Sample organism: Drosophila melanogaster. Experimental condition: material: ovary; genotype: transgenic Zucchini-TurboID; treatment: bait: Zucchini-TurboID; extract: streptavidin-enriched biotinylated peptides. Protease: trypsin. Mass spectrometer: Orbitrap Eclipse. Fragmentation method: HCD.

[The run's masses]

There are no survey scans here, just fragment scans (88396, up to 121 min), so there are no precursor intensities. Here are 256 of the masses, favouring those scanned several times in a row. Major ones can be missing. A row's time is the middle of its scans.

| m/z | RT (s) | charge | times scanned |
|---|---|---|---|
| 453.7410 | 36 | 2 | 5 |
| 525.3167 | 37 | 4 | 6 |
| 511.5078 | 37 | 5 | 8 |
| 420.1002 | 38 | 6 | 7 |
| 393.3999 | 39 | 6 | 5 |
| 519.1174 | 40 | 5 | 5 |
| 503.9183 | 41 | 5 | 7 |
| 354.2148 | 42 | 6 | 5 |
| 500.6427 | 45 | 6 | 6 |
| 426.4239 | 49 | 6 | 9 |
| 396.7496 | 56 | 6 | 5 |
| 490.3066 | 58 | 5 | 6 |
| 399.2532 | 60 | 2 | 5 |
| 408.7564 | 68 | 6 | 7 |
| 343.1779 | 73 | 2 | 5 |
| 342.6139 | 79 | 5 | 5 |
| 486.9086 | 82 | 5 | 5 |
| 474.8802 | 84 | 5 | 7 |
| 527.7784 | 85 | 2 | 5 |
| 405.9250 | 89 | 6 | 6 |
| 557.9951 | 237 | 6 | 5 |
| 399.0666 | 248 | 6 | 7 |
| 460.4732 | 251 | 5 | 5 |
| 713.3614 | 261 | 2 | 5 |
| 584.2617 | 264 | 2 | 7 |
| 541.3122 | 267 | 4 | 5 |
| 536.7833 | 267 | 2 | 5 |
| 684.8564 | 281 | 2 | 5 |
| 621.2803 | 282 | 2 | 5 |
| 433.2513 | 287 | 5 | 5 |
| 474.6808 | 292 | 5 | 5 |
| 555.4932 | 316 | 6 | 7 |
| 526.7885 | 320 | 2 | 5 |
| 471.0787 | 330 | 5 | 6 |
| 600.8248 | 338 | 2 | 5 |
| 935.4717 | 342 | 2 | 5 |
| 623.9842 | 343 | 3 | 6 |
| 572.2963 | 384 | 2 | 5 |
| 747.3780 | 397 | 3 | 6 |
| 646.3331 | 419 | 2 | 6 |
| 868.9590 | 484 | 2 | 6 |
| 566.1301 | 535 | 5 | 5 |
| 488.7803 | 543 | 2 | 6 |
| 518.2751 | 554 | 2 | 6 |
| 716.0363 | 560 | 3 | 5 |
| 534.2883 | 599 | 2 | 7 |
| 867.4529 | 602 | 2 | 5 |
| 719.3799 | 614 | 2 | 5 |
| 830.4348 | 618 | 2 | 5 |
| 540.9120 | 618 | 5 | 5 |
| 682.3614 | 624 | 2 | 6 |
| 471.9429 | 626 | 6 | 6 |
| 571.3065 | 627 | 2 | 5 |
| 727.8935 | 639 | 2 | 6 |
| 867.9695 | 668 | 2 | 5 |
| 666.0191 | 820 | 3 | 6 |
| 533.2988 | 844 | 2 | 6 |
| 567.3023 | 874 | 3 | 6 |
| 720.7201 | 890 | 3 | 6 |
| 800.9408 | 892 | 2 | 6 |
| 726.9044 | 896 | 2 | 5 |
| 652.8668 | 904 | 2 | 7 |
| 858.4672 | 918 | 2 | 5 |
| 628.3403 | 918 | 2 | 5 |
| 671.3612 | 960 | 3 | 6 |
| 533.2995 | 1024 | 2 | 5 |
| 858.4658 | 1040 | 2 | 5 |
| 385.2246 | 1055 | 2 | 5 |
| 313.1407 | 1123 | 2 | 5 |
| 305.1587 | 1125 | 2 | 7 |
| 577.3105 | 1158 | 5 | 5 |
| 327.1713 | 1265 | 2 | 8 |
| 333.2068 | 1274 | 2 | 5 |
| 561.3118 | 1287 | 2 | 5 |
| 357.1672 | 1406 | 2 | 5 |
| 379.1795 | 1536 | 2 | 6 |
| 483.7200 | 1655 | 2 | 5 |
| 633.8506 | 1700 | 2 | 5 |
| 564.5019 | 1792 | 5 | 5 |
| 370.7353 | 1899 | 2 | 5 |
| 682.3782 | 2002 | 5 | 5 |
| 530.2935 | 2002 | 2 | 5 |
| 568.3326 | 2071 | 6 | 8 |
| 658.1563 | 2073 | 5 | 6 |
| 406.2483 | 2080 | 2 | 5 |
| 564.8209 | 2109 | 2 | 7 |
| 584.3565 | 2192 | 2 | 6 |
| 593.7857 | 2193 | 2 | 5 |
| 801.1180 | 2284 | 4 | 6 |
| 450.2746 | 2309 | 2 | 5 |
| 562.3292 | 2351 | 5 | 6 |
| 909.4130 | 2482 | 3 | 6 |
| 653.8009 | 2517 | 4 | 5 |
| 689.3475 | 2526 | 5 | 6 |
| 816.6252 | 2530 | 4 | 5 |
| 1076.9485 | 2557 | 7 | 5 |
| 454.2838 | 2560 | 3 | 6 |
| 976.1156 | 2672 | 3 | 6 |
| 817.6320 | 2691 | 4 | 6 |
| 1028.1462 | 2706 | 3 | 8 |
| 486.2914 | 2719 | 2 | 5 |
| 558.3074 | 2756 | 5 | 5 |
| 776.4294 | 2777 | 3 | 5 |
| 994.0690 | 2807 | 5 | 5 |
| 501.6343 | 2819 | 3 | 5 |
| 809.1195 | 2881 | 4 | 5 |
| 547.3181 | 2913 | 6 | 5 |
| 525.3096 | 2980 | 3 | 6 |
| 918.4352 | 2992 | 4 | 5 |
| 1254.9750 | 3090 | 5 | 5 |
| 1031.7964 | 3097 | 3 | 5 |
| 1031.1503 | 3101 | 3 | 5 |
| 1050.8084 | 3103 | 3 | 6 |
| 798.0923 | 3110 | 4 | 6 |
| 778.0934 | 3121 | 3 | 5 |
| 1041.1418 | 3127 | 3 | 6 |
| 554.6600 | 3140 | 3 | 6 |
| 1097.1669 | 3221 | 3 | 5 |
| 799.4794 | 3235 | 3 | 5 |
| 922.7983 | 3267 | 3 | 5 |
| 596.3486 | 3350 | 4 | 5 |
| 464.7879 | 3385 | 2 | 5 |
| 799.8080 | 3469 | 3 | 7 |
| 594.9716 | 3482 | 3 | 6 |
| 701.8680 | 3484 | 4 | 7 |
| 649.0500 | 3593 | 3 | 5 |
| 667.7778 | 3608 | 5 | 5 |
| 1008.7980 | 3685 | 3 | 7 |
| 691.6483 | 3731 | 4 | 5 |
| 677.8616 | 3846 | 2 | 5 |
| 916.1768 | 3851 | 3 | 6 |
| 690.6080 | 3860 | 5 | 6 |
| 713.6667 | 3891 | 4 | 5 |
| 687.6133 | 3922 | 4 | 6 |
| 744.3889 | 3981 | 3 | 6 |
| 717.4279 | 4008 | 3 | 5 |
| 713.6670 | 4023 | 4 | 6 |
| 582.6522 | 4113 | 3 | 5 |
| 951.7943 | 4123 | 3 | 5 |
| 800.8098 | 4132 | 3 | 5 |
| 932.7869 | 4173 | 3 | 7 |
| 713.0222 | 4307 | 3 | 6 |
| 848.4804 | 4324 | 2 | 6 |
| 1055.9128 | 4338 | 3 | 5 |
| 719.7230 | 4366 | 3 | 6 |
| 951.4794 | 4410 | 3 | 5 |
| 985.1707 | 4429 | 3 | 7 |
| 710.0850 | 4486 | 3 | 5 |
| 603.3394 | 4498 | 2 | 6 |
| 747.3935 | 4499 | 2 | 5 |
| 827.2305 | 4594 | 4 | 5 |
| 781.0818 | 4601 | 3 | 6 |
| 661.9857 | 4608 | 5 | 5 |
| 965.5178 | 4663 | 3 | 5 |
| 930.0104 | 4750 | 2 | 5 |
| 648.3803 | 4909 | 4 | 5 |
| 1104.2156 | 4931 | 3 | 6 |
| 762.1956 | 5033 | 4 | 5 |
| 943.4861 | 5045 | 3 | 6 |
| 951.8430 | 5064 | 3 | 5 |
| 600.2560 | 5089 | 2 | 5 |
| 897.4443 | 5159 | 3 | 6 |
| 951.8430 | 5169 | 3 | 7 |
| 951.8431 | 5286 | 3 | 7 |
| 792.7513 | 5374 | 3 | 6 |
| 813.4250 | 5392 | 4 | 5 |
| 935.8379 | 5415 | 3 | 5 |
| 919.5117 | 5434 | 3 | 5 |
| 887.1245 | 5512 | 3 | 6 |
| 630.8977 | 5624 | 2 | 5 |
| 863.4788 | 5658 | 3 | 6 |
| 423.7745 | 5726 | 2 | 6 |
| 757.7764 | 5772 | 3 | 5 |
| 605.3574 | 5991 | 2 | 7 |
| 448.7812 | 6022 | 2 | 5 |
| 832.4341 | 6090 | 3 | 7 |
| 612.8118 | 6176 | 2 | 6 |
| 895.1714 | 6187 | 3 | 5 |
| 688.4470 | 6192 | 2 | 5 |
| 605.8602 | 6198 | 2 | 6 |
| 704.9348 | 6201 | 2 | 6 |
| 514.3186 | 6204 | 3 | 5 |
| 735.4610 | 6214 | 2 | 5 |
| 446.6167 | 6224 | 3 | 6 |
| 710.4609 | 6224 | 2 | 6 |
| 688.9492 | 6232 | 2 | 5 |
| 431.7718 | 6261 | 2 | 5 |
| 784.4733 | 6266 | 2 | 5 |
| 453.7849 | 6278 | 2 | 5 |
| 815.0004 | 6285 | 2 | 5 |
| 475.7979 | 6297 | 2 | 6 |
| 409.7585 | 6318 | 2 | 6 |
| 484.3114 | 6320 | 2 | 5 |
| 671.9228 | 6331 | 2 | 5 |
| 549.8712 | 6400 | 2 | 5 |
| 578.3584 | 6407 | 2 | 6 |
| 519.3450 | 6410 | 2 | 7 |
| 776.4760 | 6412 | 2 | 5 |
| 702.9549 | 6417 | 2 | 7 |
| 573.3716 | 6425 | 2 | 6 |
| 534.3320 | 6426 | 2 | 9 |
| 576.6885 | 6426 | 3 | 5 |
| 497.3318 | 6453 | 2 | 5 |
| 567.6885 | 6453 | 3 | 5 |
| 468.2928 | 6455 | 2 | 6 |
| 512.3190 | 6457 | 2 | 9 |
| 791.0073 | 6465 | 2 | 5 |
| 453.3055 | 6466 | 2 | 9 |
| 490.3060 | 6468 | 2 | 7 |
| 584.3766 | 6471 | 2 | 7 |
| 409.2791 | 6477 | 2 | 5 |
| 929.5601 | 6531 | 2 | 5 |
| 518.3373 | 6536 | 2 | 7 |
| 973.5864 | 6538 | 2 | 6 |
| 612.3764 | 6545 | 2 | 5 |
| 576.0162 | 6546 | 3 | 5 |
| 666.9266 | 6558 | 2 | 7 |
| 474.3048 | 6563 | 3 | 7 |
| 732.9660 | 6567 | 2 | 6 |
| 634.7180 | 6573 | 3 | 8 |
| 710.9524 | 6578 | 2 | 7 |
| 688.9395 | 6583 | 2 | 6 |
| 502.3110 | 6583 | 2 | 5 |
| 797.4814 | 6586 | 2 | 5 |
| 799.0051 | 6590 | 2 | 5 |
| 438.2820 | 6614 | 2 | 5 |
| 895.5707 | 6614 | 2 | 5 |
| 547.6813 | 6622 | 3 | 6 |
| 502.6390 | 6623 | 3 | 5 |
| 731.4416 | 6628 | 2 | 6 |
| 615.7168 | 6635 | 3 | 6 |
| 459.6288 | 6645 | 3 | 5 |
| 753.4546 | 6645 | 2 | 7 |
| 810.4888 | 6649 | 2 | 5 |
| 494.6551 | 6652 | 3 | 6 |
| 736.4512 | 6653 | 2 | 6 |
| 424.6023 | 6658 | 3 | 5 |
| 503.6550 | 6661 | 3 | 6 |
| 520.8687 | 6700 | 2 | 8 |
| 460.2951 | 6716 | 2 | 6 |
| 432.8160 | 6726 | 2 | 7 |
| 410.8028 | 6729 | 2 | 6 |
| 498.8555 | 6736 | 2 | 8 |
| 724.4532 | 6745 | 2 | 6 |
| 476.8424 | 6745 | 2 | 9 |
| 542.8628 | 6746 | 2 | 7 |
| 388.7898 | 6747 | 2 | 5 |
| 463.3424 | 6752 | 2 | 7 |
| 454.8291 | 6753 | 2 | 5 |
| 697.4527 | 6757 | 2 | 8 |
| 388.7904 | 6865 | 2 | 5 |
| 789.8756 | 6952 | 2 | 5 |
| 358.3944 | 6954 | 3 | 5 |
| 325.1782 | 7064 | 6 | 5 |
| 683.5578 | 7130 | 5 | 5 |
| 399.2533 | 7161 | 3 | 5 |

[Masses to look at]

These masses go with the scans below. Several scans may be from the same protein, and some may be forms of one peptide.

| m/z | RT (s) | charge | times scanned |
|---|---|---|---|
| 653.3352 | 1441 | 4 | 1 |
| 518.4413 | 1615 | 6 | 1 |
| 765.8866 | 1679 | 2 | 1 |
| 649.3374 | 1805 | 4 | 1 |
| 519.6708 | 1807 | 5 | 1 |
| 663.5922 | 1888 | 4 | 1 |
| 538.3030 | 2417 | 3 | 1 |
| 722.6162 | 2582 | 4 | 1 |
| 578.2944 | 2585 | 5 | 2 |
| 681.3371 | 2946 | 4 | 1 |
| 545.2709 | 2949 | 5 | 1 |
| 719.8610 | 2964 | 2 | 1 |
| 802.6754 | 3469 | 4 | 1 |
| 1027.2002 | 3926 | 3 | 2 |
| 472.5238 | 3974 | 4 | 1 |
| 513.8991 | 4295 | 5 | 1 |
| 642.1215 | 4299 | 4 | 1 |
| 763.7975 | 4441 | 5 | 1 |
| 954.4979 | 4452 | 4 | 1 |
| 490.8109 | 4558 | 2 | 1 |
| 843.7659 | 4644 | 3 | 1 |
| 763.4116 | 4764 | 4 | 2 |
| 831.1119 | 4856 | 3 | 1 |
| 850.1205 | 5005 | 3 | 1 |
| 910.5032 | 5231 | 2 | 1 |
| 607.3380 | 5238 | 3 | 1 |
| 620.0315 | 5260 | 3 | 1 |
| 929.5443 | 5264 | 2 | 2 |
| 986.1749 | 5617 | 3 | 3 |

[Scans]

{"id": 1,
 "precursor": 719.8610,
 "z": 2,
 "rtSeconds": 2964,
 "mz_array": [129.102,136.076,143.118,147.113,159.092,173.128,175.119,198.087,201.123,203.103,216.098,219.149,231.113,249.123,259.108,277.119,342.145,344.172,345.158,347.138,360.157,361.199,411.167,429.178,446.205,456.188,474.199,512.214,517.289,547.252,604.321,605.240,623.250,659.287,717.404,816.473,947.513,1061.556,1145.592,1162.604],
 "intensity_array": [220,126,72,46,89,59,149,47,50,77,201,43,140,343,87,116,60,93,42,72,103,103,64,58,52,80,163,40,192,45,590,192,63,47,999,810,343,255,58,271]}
Explained peaks: 175.119 y1 +R, 361.199 y2 +W, 517.289 y4 +GV, 604.321 y5 +S, 717.404 y6 +I, 816.473 y7 +V, 947.513 y8 +M, 1061.556 y9 +N, 1162.604 y10 +T, 277.119 b2 +EF, 623.250 b5 +TNM, 344.172 y2-NH3, 259.108 b2-H2O, 360.157 b3-H2O, 474.199 b4-H2O, 605.240 b5-H2O, 249.123 a2, 173.128 int IS-CO, 198.087 int TN-H2O, 201.123 int IS, 216.098 int TN, 345.158 int NMV, 347.138 int TNM, 446.205 int TNMV, 159.092 immonium W
Proposed peptide: EFTNMVISGVWR
Estimated confidence: 99%
Protein: Glucose-6-phosphate isomerase (Pgi, P52029)

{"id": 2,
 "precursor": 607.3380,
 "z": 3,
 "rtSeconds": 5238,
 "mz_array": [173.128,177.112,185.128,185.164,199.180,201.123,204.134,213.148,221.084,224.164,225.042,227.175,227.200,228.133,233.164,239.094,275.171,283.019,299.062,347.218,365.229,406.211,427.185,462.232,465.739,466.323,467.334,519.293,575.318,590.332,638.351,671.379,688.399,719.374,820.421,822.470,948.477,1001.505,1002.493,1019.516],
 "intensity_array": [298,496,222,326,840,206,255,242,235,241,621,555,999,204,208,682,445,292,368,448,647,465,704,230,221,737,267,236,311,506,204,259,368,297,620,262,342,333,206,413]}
Explained peaks: 204.134 y2 +GK, 275.171 y3 +A, 406.211 y4 +M, 519.293 y5 +L, 590.332 y6 +A, 719.374 y7 +E, 820.421 y8 +T, 948.477 y9 +Q, 1019.516 y10 +A, 227.175 b2 +IL, 688.399 b6, 465.739 y9-H2O(2+), 1001.505 y10-H2O, 1002.493 y10-NH3, 671.379 b6-NH3, 199.180 a2, 173.128 int LS-CO, 185.128 int LA, 201.123 int LS, 462.232 int LSNF
Proposed peptide: ILLSNFLAQTEALMAGK
Estimated confidence: 99%
Protein: Glucose-6-phosphate isomerase (Pgi, P52029)

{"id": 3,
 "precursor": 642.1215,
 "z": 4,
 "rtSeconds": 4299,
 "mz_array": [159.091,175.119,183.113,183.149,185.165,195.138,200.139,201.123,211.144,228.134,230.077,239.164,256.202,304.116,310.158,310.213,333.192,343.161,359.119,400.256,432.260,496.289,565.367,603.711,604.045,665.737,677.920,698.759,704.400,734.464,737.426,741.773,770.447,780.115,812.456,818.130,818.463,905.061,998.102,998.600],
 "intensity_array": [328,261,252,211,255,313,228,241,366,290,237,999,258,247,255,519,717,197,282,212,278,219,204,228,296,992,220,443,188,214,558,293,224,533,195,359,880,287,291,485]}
Explained peaks: 175.119 y1 +R, 677.920 y12(2+), 734.464 y13(2+) +L, 565.367 y15(3+) +LL, 905.061 y16(2+) +D, 603.711 y16(3+), 998.102 y17(2+) +W, 665.737 y17(3+), 698.759 y18(3+) +V, 741.773 y19(3+) +E, 780.115 y20(3+) +D, 818.130 y21(3+) +N, 228.134 b2 +IN, 343.161 b3 +D, 200.139 a2, 359.119 int NDE, 159.091 immonium W, 604.045 y16(3+) iso1, 818.463 y21(3+) iso1, 998.600 y17(2+) iso1
Proposed peptide: INDEVWDLLLTLAKVRRVNAAR
Estimated confidence: 90%
Protein: Glucose-6-phosphate isomerase (Pgi, P52029)

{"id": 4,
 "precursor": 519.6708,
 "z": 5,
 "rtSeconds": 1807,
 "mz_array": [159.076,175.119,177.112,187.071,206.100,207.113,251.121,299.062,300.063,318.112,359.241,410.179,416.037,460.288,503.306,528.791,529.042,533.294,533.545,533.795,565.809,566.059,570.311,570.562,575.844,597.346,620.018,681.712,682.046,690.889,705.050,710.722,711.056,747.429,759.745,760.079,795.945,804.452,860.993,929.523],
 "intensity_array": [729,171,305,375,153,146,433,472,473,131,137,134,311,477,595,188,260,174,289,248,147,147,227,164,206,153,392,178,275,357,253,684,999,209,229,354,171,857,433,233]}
Explained peaks: 175.119 y1 +R, 359.241 y3 +AL, 460.288 y4 +T, 597.346 y5 +H, 575.844 y10(2+), 690.889 y12(2+) +TE, 747.429 y13(2+) +I, 804.452 y14(2+) +N, 860.993 y15(2+) +I, 929.523 y16(2+) +H, 620.018 y16(3+), 681.712 y18(3+) +GQ, 710.722 y19(3+) +S, 759.745 y20(3+) +F, 187.071 b2 +DA, 318.112 b3 +M, 795.945 y14-NH3(2+), 159.076 a2, 410.179 int SGQH, 682.046 y18(3+) iso1, 711.056 y19(3+) iso1, 760.079 y20(3+) iso1
Proposed peptide: DAMFSGQHINITENRAVLHTALR
Estimated confidence: 99%
Protein: Glucose-6-phosphate isomerase (Pgi, P52029)

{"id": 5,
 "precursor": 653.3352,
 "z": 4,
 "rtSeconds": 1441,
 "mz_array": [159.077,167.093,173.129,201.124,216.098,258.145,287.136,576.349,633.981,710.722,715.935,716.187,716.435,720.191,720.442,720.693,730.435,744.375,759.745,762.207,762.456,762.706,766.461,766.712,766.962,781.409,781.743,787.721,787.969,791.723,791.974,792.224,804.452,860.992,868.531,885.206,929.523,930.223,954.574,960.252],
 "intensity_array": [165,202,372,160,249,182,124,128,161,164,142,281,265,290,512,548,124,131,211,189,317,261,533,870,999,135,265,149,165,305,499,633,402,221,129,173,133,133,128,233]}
Compared with scan 4, the neutral mass is about 15.99 Da heavier. Recurring here: scan 4's y14(2+), y15(2+), y16(2+), y19(3+) and y20(3+).
Explained peaks: 804.452 y14(2+), 860.992 y15(2+) +I, 929.523 y16(2+) +H, 710.722 y19(3+) +SGQ, 759.745 y20(3+) +F, 159.077 a2
Proposed peptide: DAM[Oxidation]FSGQHINITENRAVLHTALR
Estimated confidence: 60%
Protein: Glucose-6-phosphate isomerase (Pgi, P52029), if the peptide is right

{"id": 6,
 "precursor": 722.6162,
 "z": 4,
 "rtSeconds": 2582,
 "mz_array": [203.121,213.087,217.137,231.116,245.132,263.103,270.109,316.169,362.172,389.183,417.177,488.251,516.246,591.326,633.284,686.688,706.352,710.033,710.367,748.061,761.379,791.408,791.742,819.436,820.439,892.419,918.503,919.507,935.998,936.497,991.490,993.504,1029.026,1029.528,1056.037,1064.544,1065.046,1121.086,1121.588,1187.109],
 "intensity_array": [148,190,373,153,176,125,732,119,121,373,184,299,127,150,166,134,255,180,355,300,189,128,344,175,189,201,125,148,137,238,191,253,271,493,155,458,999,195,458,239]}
Explained peaks: 633.284 y5, 761.379 y6 +K, 892.419 y7 +M, 991.490 y8 +V, 935.998 y16(2+), 993.504 y17(2+) +D, 1029.026 y18(2+) +A, 1064.544 y19(2+) +A, 710.033 y19(3+), 1121.086 y20(2+) +L, 791.408 y21(3+) +M, 270.109 b3 +GPD, 417.177 b4 +F, 516.246 b5 +V, 1056.037 y19-NH3(2+), 389.183 a4, 488.251 a5, 316.169 int MLA, 362.172 int DFV, 710.367 y19(3+) iso1, 791.742 y21(3+) iso1, 936.497 y16(2+) iso1, 1029.528 y18(2+) iso1, 1065.046 y19(2+) iso1, 1121.588 y20(2+) iso1
Proposed peptide: GPDFVMLAADTTHARSIIVMKEDQNK
Estimated confidence: 90%
Protein: Proteasome subunit beta (Prosbeta4, Q9VJJ0)

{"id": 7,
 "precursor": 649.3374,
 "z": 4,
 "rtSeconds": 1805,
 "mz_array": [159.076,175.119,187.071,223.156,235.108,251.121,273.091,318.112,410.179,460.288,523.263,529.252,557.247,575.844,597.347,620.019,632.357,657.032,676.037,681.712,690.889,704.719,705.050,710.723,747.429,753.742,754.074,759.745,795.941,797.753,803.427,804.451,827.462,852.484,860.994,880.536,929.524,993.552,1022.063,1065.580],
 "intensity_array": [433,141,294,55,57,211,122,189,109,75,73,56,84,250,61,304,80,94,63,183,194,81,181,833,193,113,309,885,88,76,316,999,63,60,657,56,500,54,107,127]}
The same neutral mass as scan 4, in a different charge state and at about the same time. Shared peaks include that scan's y13(2+), y14(2+), y15(2+), y16(2+), y16(3+), y18(3+), y19(3+) and y20(3+).
Explained peaks: 175.119 y1 +R, 460.288 y4 +TAL, 597.347 y5 +H, 880.536 y8 +AVL, 575.844 y10(2+) +NR, 690.889 y12(2+) +TE, 747.429 y13(2+) +I, 804.451 y14(2+) +N, 860.994 y15(2+) +I, 929.524 y16(2+) +H, 620.019 y16(3+), 993.552 y17(2+) +Q, 1022.063 y18(2+) +G, 681.712 y18(3+), 1065.580 y19(2+) +S, 710.723 y19(3+), 759.745 y20(3+) +F, 803.427 y21(3+) +M, 187.071 b2 +DA, 318.112 b3 +M, 795.941 y14-NH3(2+), 852.484 y15-NH3(2+), 159.076 a2, 235.108 int FS, 410.179 int SGQH
Proposed peptide: DAMFSGQHINITENRAVLHTALR
Estimated confidence: 99%
Protein: Glucose-6-phosphate isomerase (Pgi, P52029)

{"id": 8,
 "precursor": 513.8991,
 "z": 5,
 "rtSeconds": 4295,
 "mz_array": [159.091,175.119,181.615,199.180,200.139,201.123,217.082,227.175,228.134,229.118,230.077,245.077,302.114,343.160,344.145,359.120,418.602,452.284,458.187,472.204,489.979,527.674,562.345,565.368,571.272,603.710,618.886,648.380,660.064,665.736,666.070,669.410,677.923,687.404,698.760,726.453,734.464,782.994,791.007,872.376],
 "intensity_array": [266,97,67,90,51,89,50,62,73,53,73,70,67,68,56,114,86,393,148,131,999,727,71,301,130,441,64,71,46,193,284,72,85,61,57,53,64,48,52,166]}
The same neutral mass as scan 3, in a different charge state and at about the same time. Recurring here: scan 3's b3, y1, y12(2+), y13(2+), y15(3+), y16(3+), y17(3+) and y18(3+).
Explained peaks: 175.119 y1 +R, 418.602 y11(3+), 677.923 y12(2+) +T, 452.284 y12(3+), 734.464 y13(2+) +L, 489.979 y13(3+), 791.007 y14(2+) +L, 527.674 y14(3+), 565.368 y15(3+) +L, 603.710 y16(3+) +D, 665.736 y17(3+) +W, 698.760 y18(3+) +V, 228.134 b2 +IN, 343.160 b3 +D, 472.204 b4 +E, 571.272 b5 +V, 872.376 b7 +WD, 562.345 y10-NH3(2+), 618.886 y11-NH3(2+), 669.410 y12-NH3(2+), 200.139 a2, 199.180 int LL-CO, 201.123 int EV-CO, 217.082 int DE-CO, 227.175 int LL, 229.118 int EV, 230.077 int ND, 245.077 int DE, 302.114 int WD, 344.145 int DEV, 359.120 int NDE, 458.187 int NDEV, 159.091 immonium W, 666.070 y17(3+) iso1
Proposed peptide: INDEVWDLLLTLAKVRRVNAAR
Estimated confidence: 99%
Protein: Glucose-6-phosphate isomerase (Pgi, P52029)

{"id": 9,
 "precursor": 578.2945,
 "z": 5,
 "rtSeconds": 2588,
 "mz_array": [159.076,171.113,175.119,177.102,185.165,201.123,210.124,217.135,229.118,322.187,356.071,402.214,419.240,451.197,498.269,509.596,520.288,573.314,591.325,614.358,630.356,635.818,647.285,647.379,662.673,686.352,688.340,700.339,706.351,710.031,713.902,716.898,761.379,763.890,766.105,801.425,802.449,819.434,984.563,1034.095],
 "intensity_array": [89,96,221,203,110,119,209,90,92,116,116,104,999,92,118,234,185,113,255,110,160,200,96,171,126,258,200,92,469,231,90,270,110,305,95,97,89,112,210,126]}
Explained peaks: 761.379 y6, 662.673 y17(3+), 686.352 y18(3+) +A, 710.031 y19(3+) +A, 647.285 b6
Proposed peptide: GPDFVMLAADTTHARSIIVMKEDQNK
Estimated confidence: 60%
Protein: Proteasome subunit beta (Prosbeta4, Q9VJJ0), if the peptide is right

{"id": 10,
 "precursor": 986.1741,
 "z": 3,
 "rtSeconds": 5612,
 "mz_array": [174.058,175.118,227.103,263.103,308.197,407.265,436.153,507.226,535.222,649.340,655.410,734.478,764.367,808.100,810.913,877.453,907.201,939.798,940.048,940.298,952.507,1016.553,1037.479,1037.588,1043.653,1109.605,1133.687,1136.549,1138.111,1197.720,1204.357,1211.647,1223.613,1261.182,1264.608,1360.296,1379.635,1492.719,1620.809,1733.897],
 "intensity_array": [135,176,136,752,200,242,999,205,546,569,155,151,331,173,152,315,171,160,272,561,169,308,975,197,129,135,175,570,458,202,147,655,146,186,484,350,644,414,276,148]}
Explained peaks: 175.118 y1 +R, 649.340 y5, 764.367 y6 +D, 877.453 y7 +I, 1037.479 y8 +C[Carbamidomethyl], 1136.549 y9 +V, 1264.608 y10 +Q, 1379.635 y11 +D, 1492.719 y12 +I, 1620.809 y13 +K, 810.913 y13(2+), 1733.897 y14 +L, 952.507 y16(2+) +GL, 1016.553 y17(2+) +K, 1109.605 y19(2+) +SV, 1138.111 y20(2+) +G, 1211.647 y21(2+) +F, 1261.182 y22(2+) +V, 174.058 b1 +[Acetyl]-M, 436.153 b3 +FD, 535.222 b4 +V, 1223.613 b11, 507.226 a4, 263.103 int FD
Proposed peptide: [Acetyl]-MFDVFGSVKGLLKIDQVC[Carbamidomethyl]IDNNVFR
Estimated confidence: 99%
Protein: Innexin inx2 (Inx2, Q9V427)

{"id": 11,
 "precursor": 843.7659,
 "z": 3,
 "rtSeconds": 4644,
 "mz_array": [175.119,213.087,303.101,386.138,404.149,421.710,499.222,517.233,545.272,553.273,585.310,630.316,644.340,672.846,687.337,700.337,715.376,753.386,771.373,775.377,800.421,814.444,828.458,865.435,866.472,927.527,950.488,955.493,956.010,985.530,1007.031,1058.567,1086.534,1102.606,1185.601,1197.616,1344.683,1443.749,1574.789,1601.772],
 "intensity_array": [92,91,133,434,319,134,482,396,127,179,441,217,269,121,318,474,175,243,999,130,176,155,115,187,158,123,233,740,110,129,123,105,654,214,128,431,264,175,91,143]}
Explained peaks: 175.119 y1 +R, 585.310 y5, 700.337 y6 +D, 771.373 y7 +A, 421.710 y8(2+) +A, 955.493 y9 +L, 1086.534 y10 +M, 1185.601 y11 +V, 1601.772 y15, 865.435 y16(2+) +K, 950.488 y18(2+) +GI, 1007.031 y19(2+) +L, 303.101 b2 +[Acetyl]-ME, 404.149 b3 +T, 517.233 b4 +L, 630.316 b5 +L, 687.337 b6 +G, 800.421 b7 +I, 985.530 b9 +KG, 1197.616 b11 +PD, 1344.683 b12 +F, 672.846 b12(2+), 1443.749 b13 +V, 1574.789 b14 +M, 386.138 b3-H2O, 499.222 b4-H2O, 213.087 int PD
Proposed peptide: [Acetyl]-METLLGIKGPDFVMLAADTTHAR
Estimated confidence: 99%
Protein: Proteasome subunit beta (Prosbeta4, Q9VJJ0)

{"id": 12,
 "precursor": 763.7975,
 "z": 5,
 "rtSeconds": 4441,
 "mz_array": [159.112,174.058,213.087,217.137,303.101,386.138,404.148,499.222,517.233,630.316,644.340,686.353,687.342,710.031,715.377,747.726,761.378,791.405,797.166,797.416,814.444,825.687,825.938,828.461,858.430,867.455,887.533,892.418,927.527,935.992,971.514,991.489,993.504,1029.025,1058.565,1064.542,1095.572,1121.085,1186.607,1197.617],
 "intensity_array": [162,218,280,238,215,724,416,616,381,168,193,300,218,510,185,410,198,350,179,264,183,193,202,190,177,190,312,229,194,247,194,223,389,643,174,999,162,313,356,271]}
Against scan 11, the neutral mass is about 1285.68 Da heavier. The peaks in common include that scan's b2, b3, b4, b5, b6 and b11. Shifted by that mass, divided by the ion's charge: scan 11's y8(2+) to 1064.542 (y19(2+) here).
Explained peaks: 761.378 y6, 892.418 y7 +M, 991.489 y8 +V, 935.992 y16(2+), 993.504 y17(2+) +D, 1029.025 y18(2+) +A, 686.353 y18(3+), 1064.542 y19(2+) +A, 710.031 y19(3+), 1121.085 y20(2+) +L, 747.726 y20(3+), 1186.607 y21(2+) +M, 791.405 y21(3+), 174.058 b1 +[Acetyl]-M, 303.101 b2 +E, 404.148 b3 +T, 517.233 b4 +L, 630.316 b5 +L, 687.342 b6 +G, 1197.617 b11, 644.340 y11-NH3(2+), 825.938 y14-H2O(2+), 386.138 b3-H2O, 499.222 b4-H2O, 213.087 int PD
Proposed peptide: [Acetyl]-METLLGIKGPDFVMLAADTTHARSIIVMKEDQNK
Estimated confidence: 90%
Protein: Proteasome subunit beta (Prosbeta4, Q9VJJ0)

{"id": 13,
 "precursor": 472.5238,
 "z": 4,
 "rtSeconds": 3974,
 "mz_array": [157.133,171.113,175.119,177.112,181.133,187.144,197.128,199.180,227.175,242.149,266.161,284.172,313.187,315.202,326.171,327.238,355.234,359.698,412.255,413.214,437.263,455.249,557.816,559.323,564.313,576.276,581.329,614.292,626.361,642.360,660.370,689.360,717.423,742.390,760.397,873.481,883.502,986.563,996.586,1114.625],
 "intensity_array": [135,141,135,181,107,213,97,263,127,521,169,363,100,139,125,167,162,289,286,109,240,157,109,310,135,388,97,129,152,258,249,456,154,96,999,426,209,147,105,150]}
Explained peaks: 284.172 y2 +HK, 413.214 y3 +E, 576.276 y4 +Y, 689.360 y5 +L, 760.397 y6 +A, 873.481 y7 +I, 986.563 y8 +L, 1114.625 y10 +GA, 557.816 y10(2+), 315.202 b3 +KVS, 412.255 b4 +P, 559.323 b5 +F, 660.370 b6 +T, 266.161 y2-H2O, 742.390 y6-H2O, 642.360 b6-H2O, 883.502 b9-H2O, 996.586 b10-H2O, 171.113 int LG, 199.180 int LI-CO, 227.175 int LI, 242.149 int LGA, 355.234 int LGAL
Proposed peptide: KVSPFTLGALIALYEHK
Estimated confidence: 99%
Protein: Glucose-6-phosphate isomerase (Pgi, P52029)

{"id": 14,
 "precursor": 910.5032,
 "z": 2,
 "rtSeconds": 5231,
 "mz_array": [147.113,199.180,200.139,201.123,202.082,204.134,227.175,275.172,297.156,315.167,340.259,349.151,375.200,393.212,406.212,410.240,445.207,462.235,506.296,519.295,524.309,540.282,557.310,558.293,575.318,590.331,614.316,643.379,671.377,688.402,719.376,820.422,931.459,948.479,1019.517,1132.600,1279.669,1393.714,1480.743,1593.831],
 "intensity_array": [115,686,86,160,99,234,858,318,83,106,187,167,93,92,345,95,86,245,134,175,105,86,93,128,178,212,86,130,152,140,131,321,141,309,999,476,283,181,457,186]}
The same neutral mass as scan 2, in a different charge state and at about the same time. Recurring here: that scan's y3, y4, y5, y6, y7, y8, y9 and y10.
Explained peaks: 147.113 y1 +K, 204.134 y2 +G, 275.172 y3 +A, 406.212 y4 +M, 519.295 y5 +L, 590.331 y6 +A, 719.376 y7 +E, 820.422 y8 +T, 948.479 y9 +Q, 1019.517 y10 +A, 1132.600 y11 +L, 1279.669 y12 +F, 1393.714 y13 +N, 1480.743 y14 +S, 1593.831 y15 +L, 227.175 b2 +IL, 340.259 b3 +L, 688.402 b6 +SNF, 931.459 y9-NH3, 558.293 y11-NH3(2+), 524.309 b5-NH3, 671.377 b6-NH3, 199.180 a2, 201.123 int LS, 202.082 int SN, 297.156 int LSN-H2O, 315.167 int LSN, 349.151 int SNF, 375.200 int NFL, 462.235 int LSNF
Proposed peptide: ILLSNFLAQTEALMAGK
Estimated confidence: 99%
Protein: Glucose-6-phosphate isomerase (Pgi, P52029)

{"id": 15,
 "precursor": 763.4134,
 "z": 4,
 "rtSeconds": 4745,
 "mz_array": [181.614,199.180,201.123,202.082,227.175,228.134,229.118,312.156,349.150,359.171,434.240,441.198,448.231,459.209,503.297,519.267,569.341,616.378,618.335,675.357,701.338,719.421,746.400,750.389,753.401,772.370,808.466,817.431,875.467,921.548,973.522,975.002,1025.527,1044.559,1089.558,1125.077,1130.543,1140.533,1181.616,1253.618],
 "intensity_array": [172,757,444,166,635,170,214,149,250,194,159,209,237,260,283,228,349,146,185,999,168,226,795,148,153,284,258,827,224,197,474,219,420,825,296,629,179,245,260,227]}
Explained peaks: 975.002 y18(2+), 1025.527 y19(2+) +T, 1089.558 y20(2+) +Q, 1125.077 y21(2+) +A, 750.389 y21(3+), 1181.616 y22(2+) +L, 227.175 b2 +IL, 199.180 a2, 349.150 int SNF
Proposed peptide: ILLSNFLAQTEALMAGKTVDEARTELSK isolated at M+1
Estimated confidence: 60%
Protein: Glucose-6-phosphate isomerase (Pgi, P52029), if the peptide is right

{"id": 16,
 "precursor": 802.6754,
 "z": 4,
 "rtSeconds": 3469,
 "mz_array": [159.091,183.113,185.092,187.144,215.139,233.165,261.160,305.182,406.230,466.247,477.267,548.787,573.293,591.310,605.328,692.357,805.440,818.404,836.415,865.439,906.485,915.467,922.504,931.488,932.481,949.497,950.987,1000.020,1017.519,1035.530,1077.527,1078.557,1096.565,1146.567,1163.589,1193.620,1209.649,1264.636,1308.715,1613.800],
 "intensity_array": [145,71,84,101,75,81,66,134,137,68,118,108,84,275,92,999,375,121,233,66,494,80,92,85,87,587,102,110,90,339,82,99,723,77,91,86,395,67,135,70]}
Explained peaks: 305.182 y3 +SAK, 406.230 y4 +T, 477.267 y5 +A, 591.310 y6 +N, 692.357 y7 +T, 805.440 y8 +I, 906.485 y9 +T, 1035.530 y10 +E, 1163.589 y11 +Q, 1264.636 y12 +T, 1613.800 y15 +TFT, 1000.020 y19(2+), 836.415 b7, 949.497 b8 +L, 1096.565 b9 +F, 548.787 b9(2+), 1209.649 b10 +I, 605.328 b10(2+), 1308.715 b11 +V, 573.293 y6-H2O, 1017.519 y10-H2O, 1146.567 y11-NH3, 818.404 b7-H2O, 931.488 b8-H2O, 466.247 b8-H2O(2+), 1078.557 b9-H2O, 1193.620 b21-NH3(2+), 187.144 int TL-CO, 215.139 int TL, 233.165 int LF-CO, 261.160 int LF
Proposed peptide: KVNYETTLFIVASKTFTTQETITNATSAK
Estimated confidence: 99%
Protein: Glucose-6-phosphate isomerase (Pgi, P52029)

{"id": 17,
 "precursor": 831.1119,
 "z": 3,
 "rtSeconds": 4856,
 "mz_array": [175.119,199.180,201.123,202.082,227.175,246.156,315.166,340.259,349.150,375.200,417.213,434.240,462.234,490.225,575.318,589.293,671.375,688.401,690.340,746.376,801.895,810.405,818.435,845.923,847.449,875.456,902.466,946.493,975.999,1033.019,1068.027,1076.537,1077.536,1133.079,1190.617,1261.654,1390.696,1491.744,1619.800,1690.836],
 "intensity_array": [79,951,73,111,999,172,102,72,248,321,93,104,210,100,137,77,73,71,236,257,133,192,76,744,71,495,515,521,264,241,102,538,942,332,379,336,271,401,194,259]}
Against scan 2, this peptide measures about 671.32 Da heavier. Recurring here: scan 2's b2 and b6. Shifted by that mass: scan 2's y2 to 875.456 (y8 here), y3 to 946.493 (y9 here), y4 to 1077.536 (y10 here), y5 to 1190.617 (y11 here), y6 to 1261.654 (y12 here).
Explained peaks: 175.119 y1 +R, 246.156 y2 +A, 375.200 y3 +E, 490.225 y4 +D, 589.293 y5 +V, 690.340 y6 +T, 818.435 y7 +K, 875.456 y8 +G, 946.493 y9 +A, 1077.536 y10 +M, 1190.617 y11 +L, 1261.654 y12 +A, 1390.696 y13 +E, 1491.744 y14 +T, 746.376 y14(2+), 1619.800 y15 +Q, 810.405 y15(2+), 1690.836 y16 +A, 845.923 y16(2+), 902.466 y17(2+) +L, 975.999 y18(2+) +F, 1033.019 y19(2+) +N, 1076.537 y20(2+) +S, 1133.079 y21(2+) +L, 227.175 b2 +IL, 340.259 b3 +L, 688.401 b6 +SNF, 801.895 y15-NH3(2+), 1068.027 y20-NH3(2+), 671.375 b6-NH3, 199.180 a2, 201.123 int LS, 202.082 int SN, 315.166 int LSN, 349.150 int SNF, 462.234 int LSNF
Proposed peptide: ILLSNFLAQTEALMAGKTVDEAR
Estimated confidence: 99%
Protein: Glucose-6-phosphate isomerase (Pgi, P52029)

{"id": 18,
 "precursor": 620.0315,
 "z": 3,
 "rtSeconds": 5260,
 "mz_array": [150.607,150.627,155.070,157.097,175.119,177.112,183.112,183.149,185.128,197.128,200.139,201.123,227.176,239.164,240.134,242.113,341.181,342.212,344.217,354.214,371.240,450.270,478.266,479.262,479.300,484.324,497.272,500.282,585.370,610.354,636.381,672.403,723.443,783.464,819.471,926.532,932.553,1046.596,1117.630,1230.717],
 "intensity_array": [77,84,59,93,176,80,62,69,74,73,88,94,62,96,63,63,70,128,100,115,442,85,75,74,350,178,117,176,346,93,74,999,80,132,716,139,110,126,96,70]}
Explained peaks: 175.119 y1 +R, 371.240 y3 +PV, 484.324 y4 +L, 585.370 y5 +T, 672.403 y6 +S, 819.471 y7 +F, 932.553 y8 +L, 1046.596 y9 +N, 1117.630 y10 +A, 1230.717 y11 +L, 157.097 b2 +GV, 926.532 b10, 354.214 y3-NH3, 497.272 b6-H2O, 610.354 b7-H2O, 723.443 b8-H2O, 183.112 int TV-H2O, 185.128 int LA, 197.128 int PV, 201.123 int TV, 227.176 int LL
Proposed peptide: GVGTTVLLANLFSTLPVR
Estimated confidence: 99%
Protein: Pms2 (Pms2, A1ZA03)

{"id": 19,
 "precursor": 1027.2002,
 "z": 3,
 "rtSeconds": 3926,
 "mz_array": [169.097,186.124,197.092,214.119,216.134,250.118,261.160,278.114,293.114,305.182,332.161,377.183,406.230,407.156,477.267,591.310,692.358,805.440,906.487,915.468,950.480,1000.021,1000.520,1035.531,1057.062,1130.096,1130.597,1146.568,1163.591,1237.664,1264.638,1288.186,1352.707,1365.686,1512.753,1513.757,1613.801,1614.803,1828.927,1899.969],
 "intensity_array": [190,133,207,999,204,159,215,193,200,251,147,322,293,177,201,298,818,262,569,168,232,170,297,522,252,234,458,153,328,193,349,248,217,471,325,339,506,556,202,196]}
Against scan 16, this peptide measures about 128.09 Da lighter. Shared peaks include that scan's y7, y8, y9, y10, y11, y12, y15 and y19(2+).
Explained peaks: 305.182 y3 +SAK, 406.230 y4 +T, 477.267 y5 +A, 591.310 y6 +N, 692.358 y7 +T, 805.440 y8 +I, 906.487 y9 +T, 1035.531 y10 +E, 1163.591 y11 +Q, 1264.638 y12 +T, 1365.686 y13 +T, 1512.753 y14 +F, 1613.801 y15 +T, 1828.927 y17 +SK, 1899.969 y18 +A, 950.480 y18(2+), 1000.021 y19(2+) +V, 1130.096 y21(2+) +FI, 214.119 b2 +VN, 377.183 b3 +Y, 1146.568 y11-NH3, 197.092 b2-NH3, 186.124 a2, 216.134 int SK, 250.118 int NY-CO, 261.160 int LF, 278.114 int NY, 293.114 int YE, 407.156 int NYE, 1000.520 y19(2+) iso1, 1130.597 y21(2+) iso1, 1513.757 y14 iso1, 1614.803 y15 iso1
Proposed peptide: VNYETTLFIVASKTFTTQETITNATSAK
Estimated confidence: 99%
Protein: Glucose-6-phosphate isomerase (Pgi, P52029)

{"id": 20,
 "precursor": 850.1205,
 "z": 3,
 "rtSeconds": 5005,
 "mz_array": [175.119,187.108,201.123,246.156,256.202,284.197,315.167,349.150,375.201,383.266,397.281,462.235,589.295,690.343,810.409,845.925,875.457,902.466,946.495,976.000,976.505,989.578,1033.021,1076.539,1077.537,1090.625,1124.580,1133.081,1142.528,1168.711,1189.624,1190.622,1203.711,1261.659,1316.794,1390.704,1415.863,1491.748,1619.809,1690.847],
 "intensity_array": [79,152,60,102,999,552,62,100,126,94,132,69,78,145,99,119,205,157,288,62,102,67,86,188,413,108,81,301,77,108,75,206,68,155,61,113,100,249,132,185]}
Against scan 17, this peptide measures about 57.03 Da heavier. Recurring here: that scan's y15(2+), y16, y16(2+), y17(2+), y18(2+), y19(2+), y20(2+) and y21(2+). Shifted by that mass: that scan's b2 to 284.197, b3 to 397.281.
Explained peaks: 175.119 y1 +R, 246.156 y2 +A, 375.201 y3 +E, 589.295 y5 +VD, 690.343 y6 +T, 875.457 y8 +GK, 946.495 y9 +A, 1077.537 y10 +M, 1190.622 y11 +L, 1261.659 y12 +A, 1390.704 y13 +E, 1491.748 y14 +T, 1619.809 y15 +Q, 810.409 y15(2+), 1690.847 y16 +A, 845.925 y16(2+), 902.466 y17(2+) +L, 976.000 y18(2+) +F, 1033.021 y19(2+) +N, 1076.539 y20(2+) +S, 1133.081 y21(2+) +L, 1189.624 y22(2+) +L, 284.197 b2 +[Carbamidomethyl]-IL, 397.281 b3 +L, 256.202 a2, 201.123 int LS, 315.167 int LSN, 349.150 int SNF, 462.235 int LSNF, 976.505 y18(2+) iso1
Proposed peptide: [Carbamidomethyl]-ILLSNFLAQTEALMAGKTVDEAR
Estimated confidence: 85%
Protein: Glucose-6-phosphate isomerase (Pgi, P52029)

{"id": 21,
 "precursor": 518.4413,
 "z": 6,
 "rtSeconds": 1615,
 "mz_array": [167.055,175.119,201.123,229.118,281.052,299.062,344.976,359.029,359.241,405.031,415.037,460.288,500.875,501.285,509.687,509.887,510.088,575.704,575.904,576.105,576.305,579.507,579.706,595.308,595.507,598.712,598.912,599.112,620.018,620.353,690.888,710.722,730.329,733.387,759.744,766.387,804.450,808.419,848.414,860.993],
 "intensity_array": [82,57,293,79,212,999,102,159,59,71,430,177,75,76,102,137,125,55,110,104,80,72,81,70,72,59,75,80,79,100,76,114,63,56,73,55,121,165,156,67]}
Against scan 7, the neutral mass is about 511.28 Da heavier. Shared peaks include scan 7's y1, y4, y12(2+), y14(2+), y15(2+), y16(3+), y19(3+) and y20(3+).
Explained peaks: 175.119 y1 +R, 359.241 y3 +AL, 460.288 y4 +T, 690.888 y12(2+), 804.450 y14(2+) +NI, 860.993 y15(2+) +I, 620.018 y16(3+) +H, 710.722 y19(3+) +SGQ, 759.744 y20(3+) +F, 620.353 y16(3+) iso1
Proposed peptide: VNAARDAMFSGQHINITENRAVLHTALR
Estimated confidence: 90%
Protein: Glucose-6-phosphate isomerase (Pgi, P52029)

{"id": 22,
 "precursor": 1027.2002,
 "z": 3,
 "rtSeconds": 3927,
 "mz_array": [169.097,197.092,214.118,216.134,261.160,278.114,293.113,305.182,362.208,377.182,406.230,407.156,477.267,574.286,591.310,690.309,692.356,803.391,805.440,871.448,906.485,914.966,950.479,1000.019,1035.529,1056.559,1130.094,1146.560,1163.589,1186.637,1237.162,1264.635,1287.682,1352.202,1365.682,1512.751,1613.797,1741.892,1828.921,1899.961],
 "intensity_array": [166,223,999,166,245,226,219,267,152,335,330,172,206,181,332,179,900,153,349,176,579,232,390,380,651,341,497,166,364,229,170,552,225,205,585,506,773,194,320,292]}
The same precursor as scan 19 and at about the same time. Recurring here: that scan's y13, y14, y15, y17, y18, y18(2+), y19(2+) and y21(2+).
Explained peaks: 305.182 y3 +SAK, 406.230 y4 +T, 477.267 y5 +A, 591.310 y6 +N, 692.356 y7 +T, 805.440 y8 +I, 906.485 y9 +T, 1035.529 y10 +E, 1163.589 y11 +Q, 1264.635 y12 +T, 1365.682 y13 +T, 1512.751 y14 +F, 1613.797 y15 +T, 1741.892 y16 +K, 871.448 y16(2+), 1828.921 y17 +S, 914.966 y17(2+), 1899.961 y18 +A, 950.479 y18(2+), 1000.019 y19(2+) +V, 1056.559 y20(2+) +I, 1130.094 y21(2+) +F, 1186.637 y22(2+) +L, 1237.162 y23(2+) +T, 1287.682 y24(2+) +T, 1352.202 y25(2+) +E, 214.118 b2 +VN, 377.182 b3 +Y, 574.286 y6-NH3, 1146.560 y11-NH3, 197.092 b2-NH3, 690.309 b6-H2O, 803.391 b7-H2O, 216.134 int SK, 261.160 int LF, 278.114 int NY, 293.113 int YE, 362.208 int TLF, 407.156 int NYE
Proposed peptide: VNYETTLFIVASKTFTTQETITNATSAK
Estimated confidence: 99%
Protein: Glucose-6-phosphate isomerase (Pgi, P52029)

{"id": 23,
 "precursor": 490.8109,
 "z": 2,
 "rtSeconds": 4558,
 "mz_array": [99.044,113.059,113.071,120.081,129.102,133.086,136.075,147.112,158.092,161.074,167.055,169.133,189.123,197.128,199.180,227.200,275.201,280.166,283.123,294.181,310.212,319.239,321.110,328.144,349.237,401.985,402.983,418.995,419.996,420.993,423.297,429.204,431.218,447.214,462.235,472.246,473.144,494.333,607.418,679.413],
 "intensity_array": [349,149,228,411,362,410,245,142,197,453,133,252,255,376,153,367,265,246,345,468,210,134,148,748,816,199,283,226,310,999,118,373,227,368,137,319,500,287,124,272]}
Explained peaks: 189.123 y2 +LG, 679.413 b7, 158.092 a2
Proposed peptide: NAPVILALLG
Estimated confidence: 50%
Protein: Glucose-6-phosphate isomerase (Pgi, P52029), if the peptide is right

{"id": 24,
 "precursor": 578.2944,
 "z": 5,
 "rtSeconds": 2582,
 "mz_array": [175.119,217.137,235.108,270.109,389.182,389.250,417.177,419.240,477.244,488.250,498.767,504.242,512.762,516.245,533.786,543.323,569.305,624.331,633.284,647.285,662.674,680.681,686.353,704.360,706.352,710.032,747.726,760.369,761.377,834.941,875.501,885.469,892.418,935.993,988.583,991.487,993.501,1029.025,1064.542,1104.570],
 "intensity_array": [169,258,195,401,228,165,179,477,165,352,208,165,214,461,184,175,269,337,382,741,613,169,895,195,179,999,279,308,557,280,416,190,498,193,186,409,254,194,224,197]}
The same neutral mass as scan 6, at another charge and at about the same time. Recurring here: scan 6's y6, y7, y8, y16(2+), y17(2+), y18(2+), y19(2+) and y19(3+).
Explained peaks: 504.242 y4, 633.284 y5 +E, 761.377 y6 +K, 892.418 y7 +M, 991.487 y8 +V, 1104.570 y9 +I, 834.941 y14(2+), 885.469 y15(2+) +T, 935.993 y16(2+) +T, 624.331 y16(3+), 993.501 y17(2+) +D, 662.674 y17(3+), 1029.025 y18(2+) +A, 686.353 y18(3+), 1064.542 y19(2+) +A, 710.032 y19(3+), 747.726 y20(3+) +L, 270.109 b3 +GPD, 417.177 b4 +F, 516.245 b5 +V, 647.285 b6 +M, 760.369 b7 +L, 389.182 a4, 488.250 a5
Proposed peptide: GPDFVMLAADTTHARSIIVMKEDQNK
Estimated confidence: 99%
Protein: Proteasome subunit beta (Prosbeta4, Q9VJJ0)

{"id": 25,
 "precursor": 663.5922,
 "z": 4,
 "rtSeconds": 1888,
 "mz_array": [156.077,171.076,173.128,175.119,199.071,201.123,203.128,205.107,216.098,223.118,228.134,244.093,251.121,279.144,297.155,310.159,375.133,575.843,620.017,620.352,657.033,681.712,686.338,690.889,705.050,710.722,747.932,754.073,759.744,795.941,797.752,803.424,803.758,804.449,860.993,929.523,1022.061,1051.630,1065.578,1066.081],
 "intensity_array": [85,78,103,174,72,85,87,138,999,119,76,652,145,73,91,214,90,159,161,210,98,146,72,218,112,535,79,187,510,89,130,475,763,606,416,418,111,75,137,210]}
Explained peaks: 175.119 y1 +R, 575.843 y10(2+), 690.889 y12(2+) +TE, 804.449 y14(2+) +NI, 860.993 y15(2+) +I, 929.523 y16(2+) +H, 620.017 y16(3+), 1022.061 y18(2+) +GQ, 681.712 y18(3+), 1065.578 y19(2+) +S, 710.722 y19(3+), 759.744 y20(3+) +F, 803.424 y21(3+) +M, 244.093 b2 +[Carbamidomethyl]-DA, 375.133 b3 +M, 795.941 y14-NH3(2+), 216.098 a2, 228.134 int IN, 620.352 y16(3+) iso1, 803.758 y21(3+) iso1, 1066.081 y19(2+) iso1
Proposed peptide: [Carbamidomethyl]-DAMFSGQHINITENRAVLHTALR
Estimated confidence: 20%
Other contenders: D[Carbamidomethyl]AMFSGQHINITENRAVLHTALR [10%]
Protein: Glucose-6-phosphate isomerase (Pgi, P52029), if the peptide is right

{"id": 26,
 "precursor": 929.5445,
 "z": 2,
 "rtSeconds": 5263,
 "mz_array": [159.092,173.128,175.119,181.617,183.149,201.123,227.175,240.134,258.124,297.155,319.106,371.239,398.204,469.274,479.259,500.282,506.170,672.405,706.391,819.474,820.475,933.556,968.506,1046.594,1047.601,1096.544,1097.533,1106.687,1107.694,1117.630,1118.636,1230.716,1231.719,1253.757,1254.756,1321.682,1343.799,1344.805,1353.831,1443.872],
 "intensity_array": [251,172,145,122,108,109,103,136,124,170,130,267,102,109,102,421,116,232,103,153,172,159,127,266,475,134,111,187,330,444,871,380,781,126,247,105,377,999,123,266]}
Same neutral mass as scan 18, at another charge and at about the same time. Shared peaks include scan 18's y1, y3, y6, y7, y9, y10 and y11.
Explained peaks: 175.119 y1 +R, 371.239 y3 +PV, 672.405 y6 +STL, 819.474 y7 +F, 1046.594 y9 +NL, 1117.630 y10 +A, 1230.716 y11 +L, 1343.799 y12 +L, 297.155 b4-H2O, 398.204 b5-H2O
Proposed peptide: GVGTTVLLANLFSTLPVR
Estimated confidence: 90%
Protein: Pms2 (Pms2, A1ZA03)

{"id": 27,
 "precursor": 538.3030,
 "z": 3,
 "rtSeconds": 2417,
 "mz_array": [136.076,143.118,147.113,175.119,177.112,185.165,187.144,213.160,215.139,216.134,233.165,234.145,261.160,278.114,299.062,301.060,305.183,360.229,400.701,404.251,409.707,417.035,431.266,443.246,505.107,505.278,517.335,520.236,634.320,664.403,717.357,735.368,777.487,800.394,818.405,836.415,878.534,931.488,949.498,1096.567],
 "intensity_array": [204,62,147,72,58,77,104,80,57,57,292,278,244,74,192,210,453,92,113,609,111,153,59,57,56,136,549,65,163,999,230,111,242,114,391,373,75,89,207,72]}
Relative to scan 16, the neutral mass is about 1594.79 Da lighter. The peaks in common include that scan's b7, b8 and b9.
Explained peaks: 147.113 y1 +K, 234.145 y2 +S, 305.183 y3 +A, 404.251 y4 +V, 517.335 y5 +I, 664.403 y6 +F, 777.487 y7 +L, 878.534 y8 +T, 505.278 b4, 634.320 b5 +E, 735.368 b6 +T, 836.415 b7 +T, 949.498 b8 +L, 1096.567 b9 +F, 216.134 y2-H2O, 717.357 b6-H2O, 818.405 b7-H2O, 409.707 b7-H2O(2+), 931.488 b8-H2O, 185.165 int IV-CO, 187.144 int TL-CO, 213.160 int IV, 215.139 int TL, 233.165 int LF-CO, 261.160 int LF, 278.114 int NY, 360.229 int FIV, 431.266 int FIVA, 136.076 immonium Y
Proposed peptide: KVNYETTLFIVASK
Estimated confidence: 99%
Protein: Glucose-6-phosphate isomerase (Pgi, P52029)

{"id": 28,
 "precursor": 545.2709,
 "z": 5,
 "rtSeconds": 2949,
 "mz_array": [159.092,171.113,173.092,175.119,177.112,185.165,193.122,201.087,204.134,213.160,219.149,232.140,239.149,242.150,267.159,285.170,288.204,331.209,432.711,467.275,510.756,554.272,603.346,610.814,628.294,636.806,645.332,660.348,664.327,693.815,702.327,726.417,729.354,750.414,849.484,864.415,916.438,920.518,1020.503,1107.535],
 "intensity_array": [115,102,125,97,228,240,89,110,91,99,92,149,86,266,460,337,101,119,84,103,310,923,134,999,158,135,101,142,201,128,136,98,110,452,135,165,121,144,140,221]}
Explained peaks: 204.134 y2 +GK, 864.415 y7, 432.711 y7(2+), 1020.503 y9 +GV, 510.756 y9(2+), 1107.535 y10 +S, 554.272 y10(2+), 610.814 y11(2+) +I, 660.348 y12(2+) +V, 201.087 b2 +AE, 636.806 b11(2+), 702.327 b12(2+) +M, 628.294 b11-NH3(2+), 693.815 b12-NH3(2+), 173.092 a2, 185.165 int VI-CO, 213.160 int VI, 159.092 immonium W
Proposed peptide: AELAHMKEFTNMVISGVWRGC[Carbamidomethyl]TGK
Estimated confidence: 90%
Protein: Glucose-6-phosphate isomerase (Pgi, P52029)

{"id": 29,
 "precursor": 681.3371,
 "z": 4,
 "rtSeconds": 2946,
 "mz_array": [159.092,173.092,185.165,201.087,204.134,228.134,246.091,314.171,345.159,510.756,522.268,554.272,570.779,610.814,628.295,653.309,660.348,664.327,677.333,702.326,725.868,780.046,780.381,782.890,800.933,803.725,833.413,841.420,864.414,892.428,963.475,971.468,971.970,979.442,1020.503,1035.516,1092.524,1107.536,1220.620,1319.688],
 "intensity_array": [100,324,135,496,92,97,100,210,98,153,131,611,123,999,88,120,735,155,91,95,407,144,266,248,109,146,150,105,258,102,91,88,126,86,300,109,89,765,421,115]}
The same neutral mass as scan 28, in a different charge state and at about the same time. Shared peaks include scan 28's y2, y7, y9, y9(2+), y10, y10(2+), y11(2+) and y12(2+).
Explained peaks: 204.134 y2 +GK, 864.414 y7, 963.475 y8 +V, 1020.503 y9 +G, 510.756 y9(2+), 1107.536 y10 +S, 554.272 y10(2+), 1220.620 y11 +I, 610.814 y11(2+), 1319.688 y12 +V, 660.348 y12(2+), 725.868 y13(2+) +M, 782.890 y14(2+) +N, 833.413 y15(2+) +T, 971.468 y17(2+) +EF, 1035.516 y18(2+) +K, 780.046 y20(3+) +HM, 803.725 y21(3+) +A, 841.420 y22(3+) +L, 201.087 b2 +AE, 314.171 b3 +L, 522.268 b5 +AH, 653.309 b6 +M, 702.326 b12(2+), 892.428 b8-H2O, 570.779 b10-H2O(2+), 628.295 b11-NH3(2+), 173.092 a2, 246.091 int NM, 345.159 int NMV, 159.092 immonium W, 780.381 y20(3+) iso1, 971.970 y17(2+) iso1
Proposed peptide: AELAHMKEFTNMVISGVWRGC[Carbamidomethyl]TGK
Estimated confidence: 99%
Protein: Glucose-6-phosphate isomerase (Pgi, P52029)

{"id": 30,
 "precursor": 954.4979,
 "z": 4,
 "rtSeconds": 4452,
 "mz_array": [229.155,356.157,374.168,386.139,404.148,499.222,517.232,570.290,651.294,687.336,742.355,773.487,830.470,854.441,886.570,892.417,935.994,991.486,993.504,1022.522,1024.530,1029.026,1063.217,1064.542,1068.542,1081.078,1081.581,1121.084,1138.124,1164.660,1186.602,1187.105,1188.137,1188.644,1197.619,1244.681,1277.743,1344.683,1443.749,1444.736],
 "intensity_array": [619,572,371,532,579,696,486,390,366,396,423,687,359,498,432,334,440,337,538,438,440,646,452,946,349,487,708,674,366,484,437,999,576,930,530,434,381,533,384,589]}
Same neutral mass as scan 12, at another charge and at about the same time. The peaks in common include scan 12's y7, y8, y16(2+), y17(2+), y18(2+), y19(2+), y20(2+) and y21(2+).
Explained peaks: 892.417 y7, 991.486 y8 +V, 935.994 y16(2+), 993.504 y17(2+) +D, 1029.026 y18(2+) +A, 1064.542 y19(2+) +A, 1121.084 y20(2+) +L, 1186.602 y21(2+) +M, 404.148 b3 +[Acetyl]-MET, 517.232 b4 +L, 687.336 b6 +LG, 1197.619 b11, 1344.683 b12 +F, 1443.749 b13 +V, 386.139 b3-H2O, 499.222 b4-H2O, 1187.105 y21(2+) iso1
Proposed peptide: [Acetyl]-METLLGIKGPDFVMLAADTTHARSIIVMKEDQNK
Estimated confidence: 90%
Protein: Proteasome subunit beta (Prosbeta4, Q9VJJ0)

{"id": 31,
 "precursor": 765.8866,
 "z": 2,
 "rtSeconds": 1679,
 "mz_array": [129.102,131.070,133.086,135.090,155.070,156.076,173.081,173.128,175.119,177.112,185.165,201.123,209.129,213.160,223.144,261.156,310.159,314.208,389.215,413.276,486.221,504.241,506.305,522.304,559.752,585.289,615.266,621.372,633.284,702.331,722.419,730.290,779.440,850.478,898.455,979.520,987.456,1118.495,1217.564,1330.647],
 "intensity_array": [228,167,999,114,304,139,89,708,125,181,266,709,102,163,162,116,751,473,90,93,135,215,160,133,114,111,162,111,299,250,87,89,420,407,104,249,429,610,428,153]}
Explained peaks: 261.156 y2 +NK, 389.215 y3 +Q, 504.241 y4 +D, 633.284 y5 +E, 987.456 y6 +K[Biotin], 1118.495 y7 +M, 559.752 y7(2+), 1217.564 y8 +V, 1330.647 y9 +I, 201.123 b2 +SI, 314.208 b3 +I, 413.276 b4 +V, 129.102 y1-H2O, 173.128 a2, 185.165 int IV-CO, 213.160 int IV, 486.221 int MK[Biotin], 585.289 int VMK[Biotin], 615.266 int MK[Biotin]E, 730.290 int MK[Biotin]ED
Proposed peptide: SIIVMK[Biotin]EDQNK
Estimated confidence: 90%
Protein: Proteasome subunit beta (Prosbeta4, Q9VJJ0)

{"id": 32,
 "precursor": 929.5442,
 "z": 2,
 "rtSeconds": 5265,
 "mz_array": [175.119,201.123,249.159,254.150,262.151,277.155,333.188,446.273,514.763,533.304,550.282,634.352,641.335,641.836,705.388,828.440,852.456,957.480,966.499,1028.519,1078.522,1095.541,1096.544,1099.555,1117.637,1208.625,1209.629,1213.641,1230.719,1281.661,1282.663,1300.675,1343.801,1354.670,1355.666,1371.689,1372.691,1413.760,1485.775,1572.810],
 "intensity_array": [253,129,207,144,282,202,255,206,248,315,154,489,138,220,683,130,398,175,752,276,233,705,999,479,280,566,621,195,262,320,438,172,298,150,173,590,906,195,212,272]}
The same precursor as scan 26 and at about the same time. Shared peaks include scan 26's y1, y10, y11 and y12.
Explained peaks: 175.119 y1 +R, 1117.637 y10, 1230.719 y11 +L, 1343.801 y12 +L
Proposed peptide: GVGTTVLLANLFSTLPVR
Estimated confidence: 60%
Protein: Pms2 (Pms2, A1ZA03), if the peptide is right
Probable second peptide in the scan: KVVAGGGC[Carbamidomethyl]VEAALSIYLENFATSLASR [z=3] - 262.151 y2, 333.188 y3, 446.273 y4, 533.304 y5, 634.352 y6, 705.388 y7, 828.440 b9, 852.456 y8, 957.480 b10, 966.499 y9, 1028.519 b11, 1095.541 y10, 1099.555 b12, 1208.625 y11, 1371.689 y12

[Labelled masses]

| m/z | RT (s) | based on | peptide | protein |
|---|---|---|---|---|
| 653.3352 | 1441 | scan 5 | DAM[Oxidation]FSGQHINITENRAVLHTALR (uncertain) | Pgi, if the peptide is right |
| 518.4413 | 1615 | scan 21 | VNAARDAMFSGQHINITENRAVLHTALR | Pgi |
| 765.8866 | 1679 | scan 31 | SIIVMK[Biotin]EDQNK | Prosbeta4 |
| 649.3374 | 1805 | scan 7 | DAMFSGQHINITENRAVLHTALR | Pgi |
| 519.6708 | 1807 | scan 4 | DAMFSGQHINITENRAVLHTALR | Pgi |
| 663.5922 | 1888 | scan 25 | [Carbamidomethyl]-DAMFSGQHINITENRAVLHTALR (only a guess) | Pgi, if the peptide is right |
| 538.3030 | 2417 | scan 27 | KVNYETTLFIVASK | Pgi |
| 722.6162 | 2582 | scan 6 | GPDFVMLAADTTHARSIIVMKEDQNK | Prosbeta4 |
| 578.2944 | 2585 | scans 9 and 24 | GPDFVMLAADTTHARSIIVMKEDQNK | Prosbeta4 |
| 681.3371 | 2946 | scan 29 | AELAHMKEFTNMVISGVWRGC[Carbamidomethyl]TGK | Pgi |
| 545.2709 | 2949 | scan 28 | AELAHMKEFTNMVISGVWRGC[Carbamidomethyl]TGK | Pgi |
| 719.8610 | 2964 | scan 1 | EFTNMVISGVWR | Pgi |
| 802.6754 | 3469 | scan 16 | KVNYETTLFIVASKTFTTQETITNATSAK | Pgi |
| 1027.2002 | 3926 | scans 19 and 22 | VNYETTLFIVASKTFTTQETITNATSAK | Pgi |
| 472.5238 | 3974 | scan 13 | KVSPFTLGALIALYEHK | Pgi |
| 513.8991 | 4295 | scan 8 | INDEVWDLLLTLAKVRRVNAAR | Pgi |
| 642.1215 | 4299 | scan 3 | INDEVWDLLLTLAKVRRVNAAR | Pgi |
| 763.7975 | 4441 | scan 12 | [Acetyl]-METLLGIKGPDFVMLAADTTHARSIIVMKEDQNK | Prosbeta4 |
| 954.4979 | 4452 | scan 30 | [Acetyl]-METLLGIKGPDFVMLAADTTHARSIIVMKEDQNK | Prosbeta4 |
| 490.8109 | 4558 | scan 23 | NAPVILALLG (uncertain) | Pgi, if the peptide is right |
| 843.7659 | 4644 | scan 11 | [Acetyl]-METLLGIKGPDFVMLAADTTHAR | Prosbeta4 |
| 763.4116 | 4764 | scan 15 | ILLSNFLAQTEALMAGKTVDEARTELSK isolated at M+1 (uncertain) | Pgi, if the peptide is right |
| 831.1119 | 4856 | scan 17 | ILLSNFLAQTEALMAGKTVDEAR | Pgi |
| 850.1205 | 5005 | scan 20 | [Carbamidomethyl]-ILLSNFLAQTEALMAGKTVDEAR | Pgi |
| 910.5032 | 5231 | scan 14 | ILLSNFLAQTEALMAGK | Pgi |
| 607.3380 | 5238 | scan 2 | ILLSNFLAQTEALMAGK | Pgi |
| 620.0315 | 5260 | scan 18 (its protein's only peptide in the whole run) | GVGTTVLLANLFSTLPVR | Pms2 (rests on one peptide) |
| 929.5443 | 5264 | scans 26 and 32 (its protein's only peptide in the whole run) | GVGTTVLLANLFSTLPVR | Pms2 (rests on one peptide) |
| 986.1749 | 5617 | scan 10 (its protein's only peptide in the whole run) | [Acetyl]-MFDVFGSVKGLLKIDQVC[Carbamidomethyl]IDNNVFR | Inx2 (rests on one peptide) |

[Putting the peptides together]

- Scans 1, 2, 3, 4, 7, 8, 13, 14, 16, 17, 19, 20, 21, 22, 27, 28 and 29: 11 peptides of Glucose-6-phosphate isomerase (Pgi, P52029). These scans cover residues 65-109, 129-152, 202-230, 428-450 and 485-501 of its 558 residues. Scans 5, 15, 23 and 25 may belong here too.
- Scans 6, 11, 12, 24, 30 and 31: 4 peptides of Proteasome subunit beta (Prosbeta4, Q9VJJ0). These scans cover residues 1-34 of its 201 residues. Scan 9 may belong here too.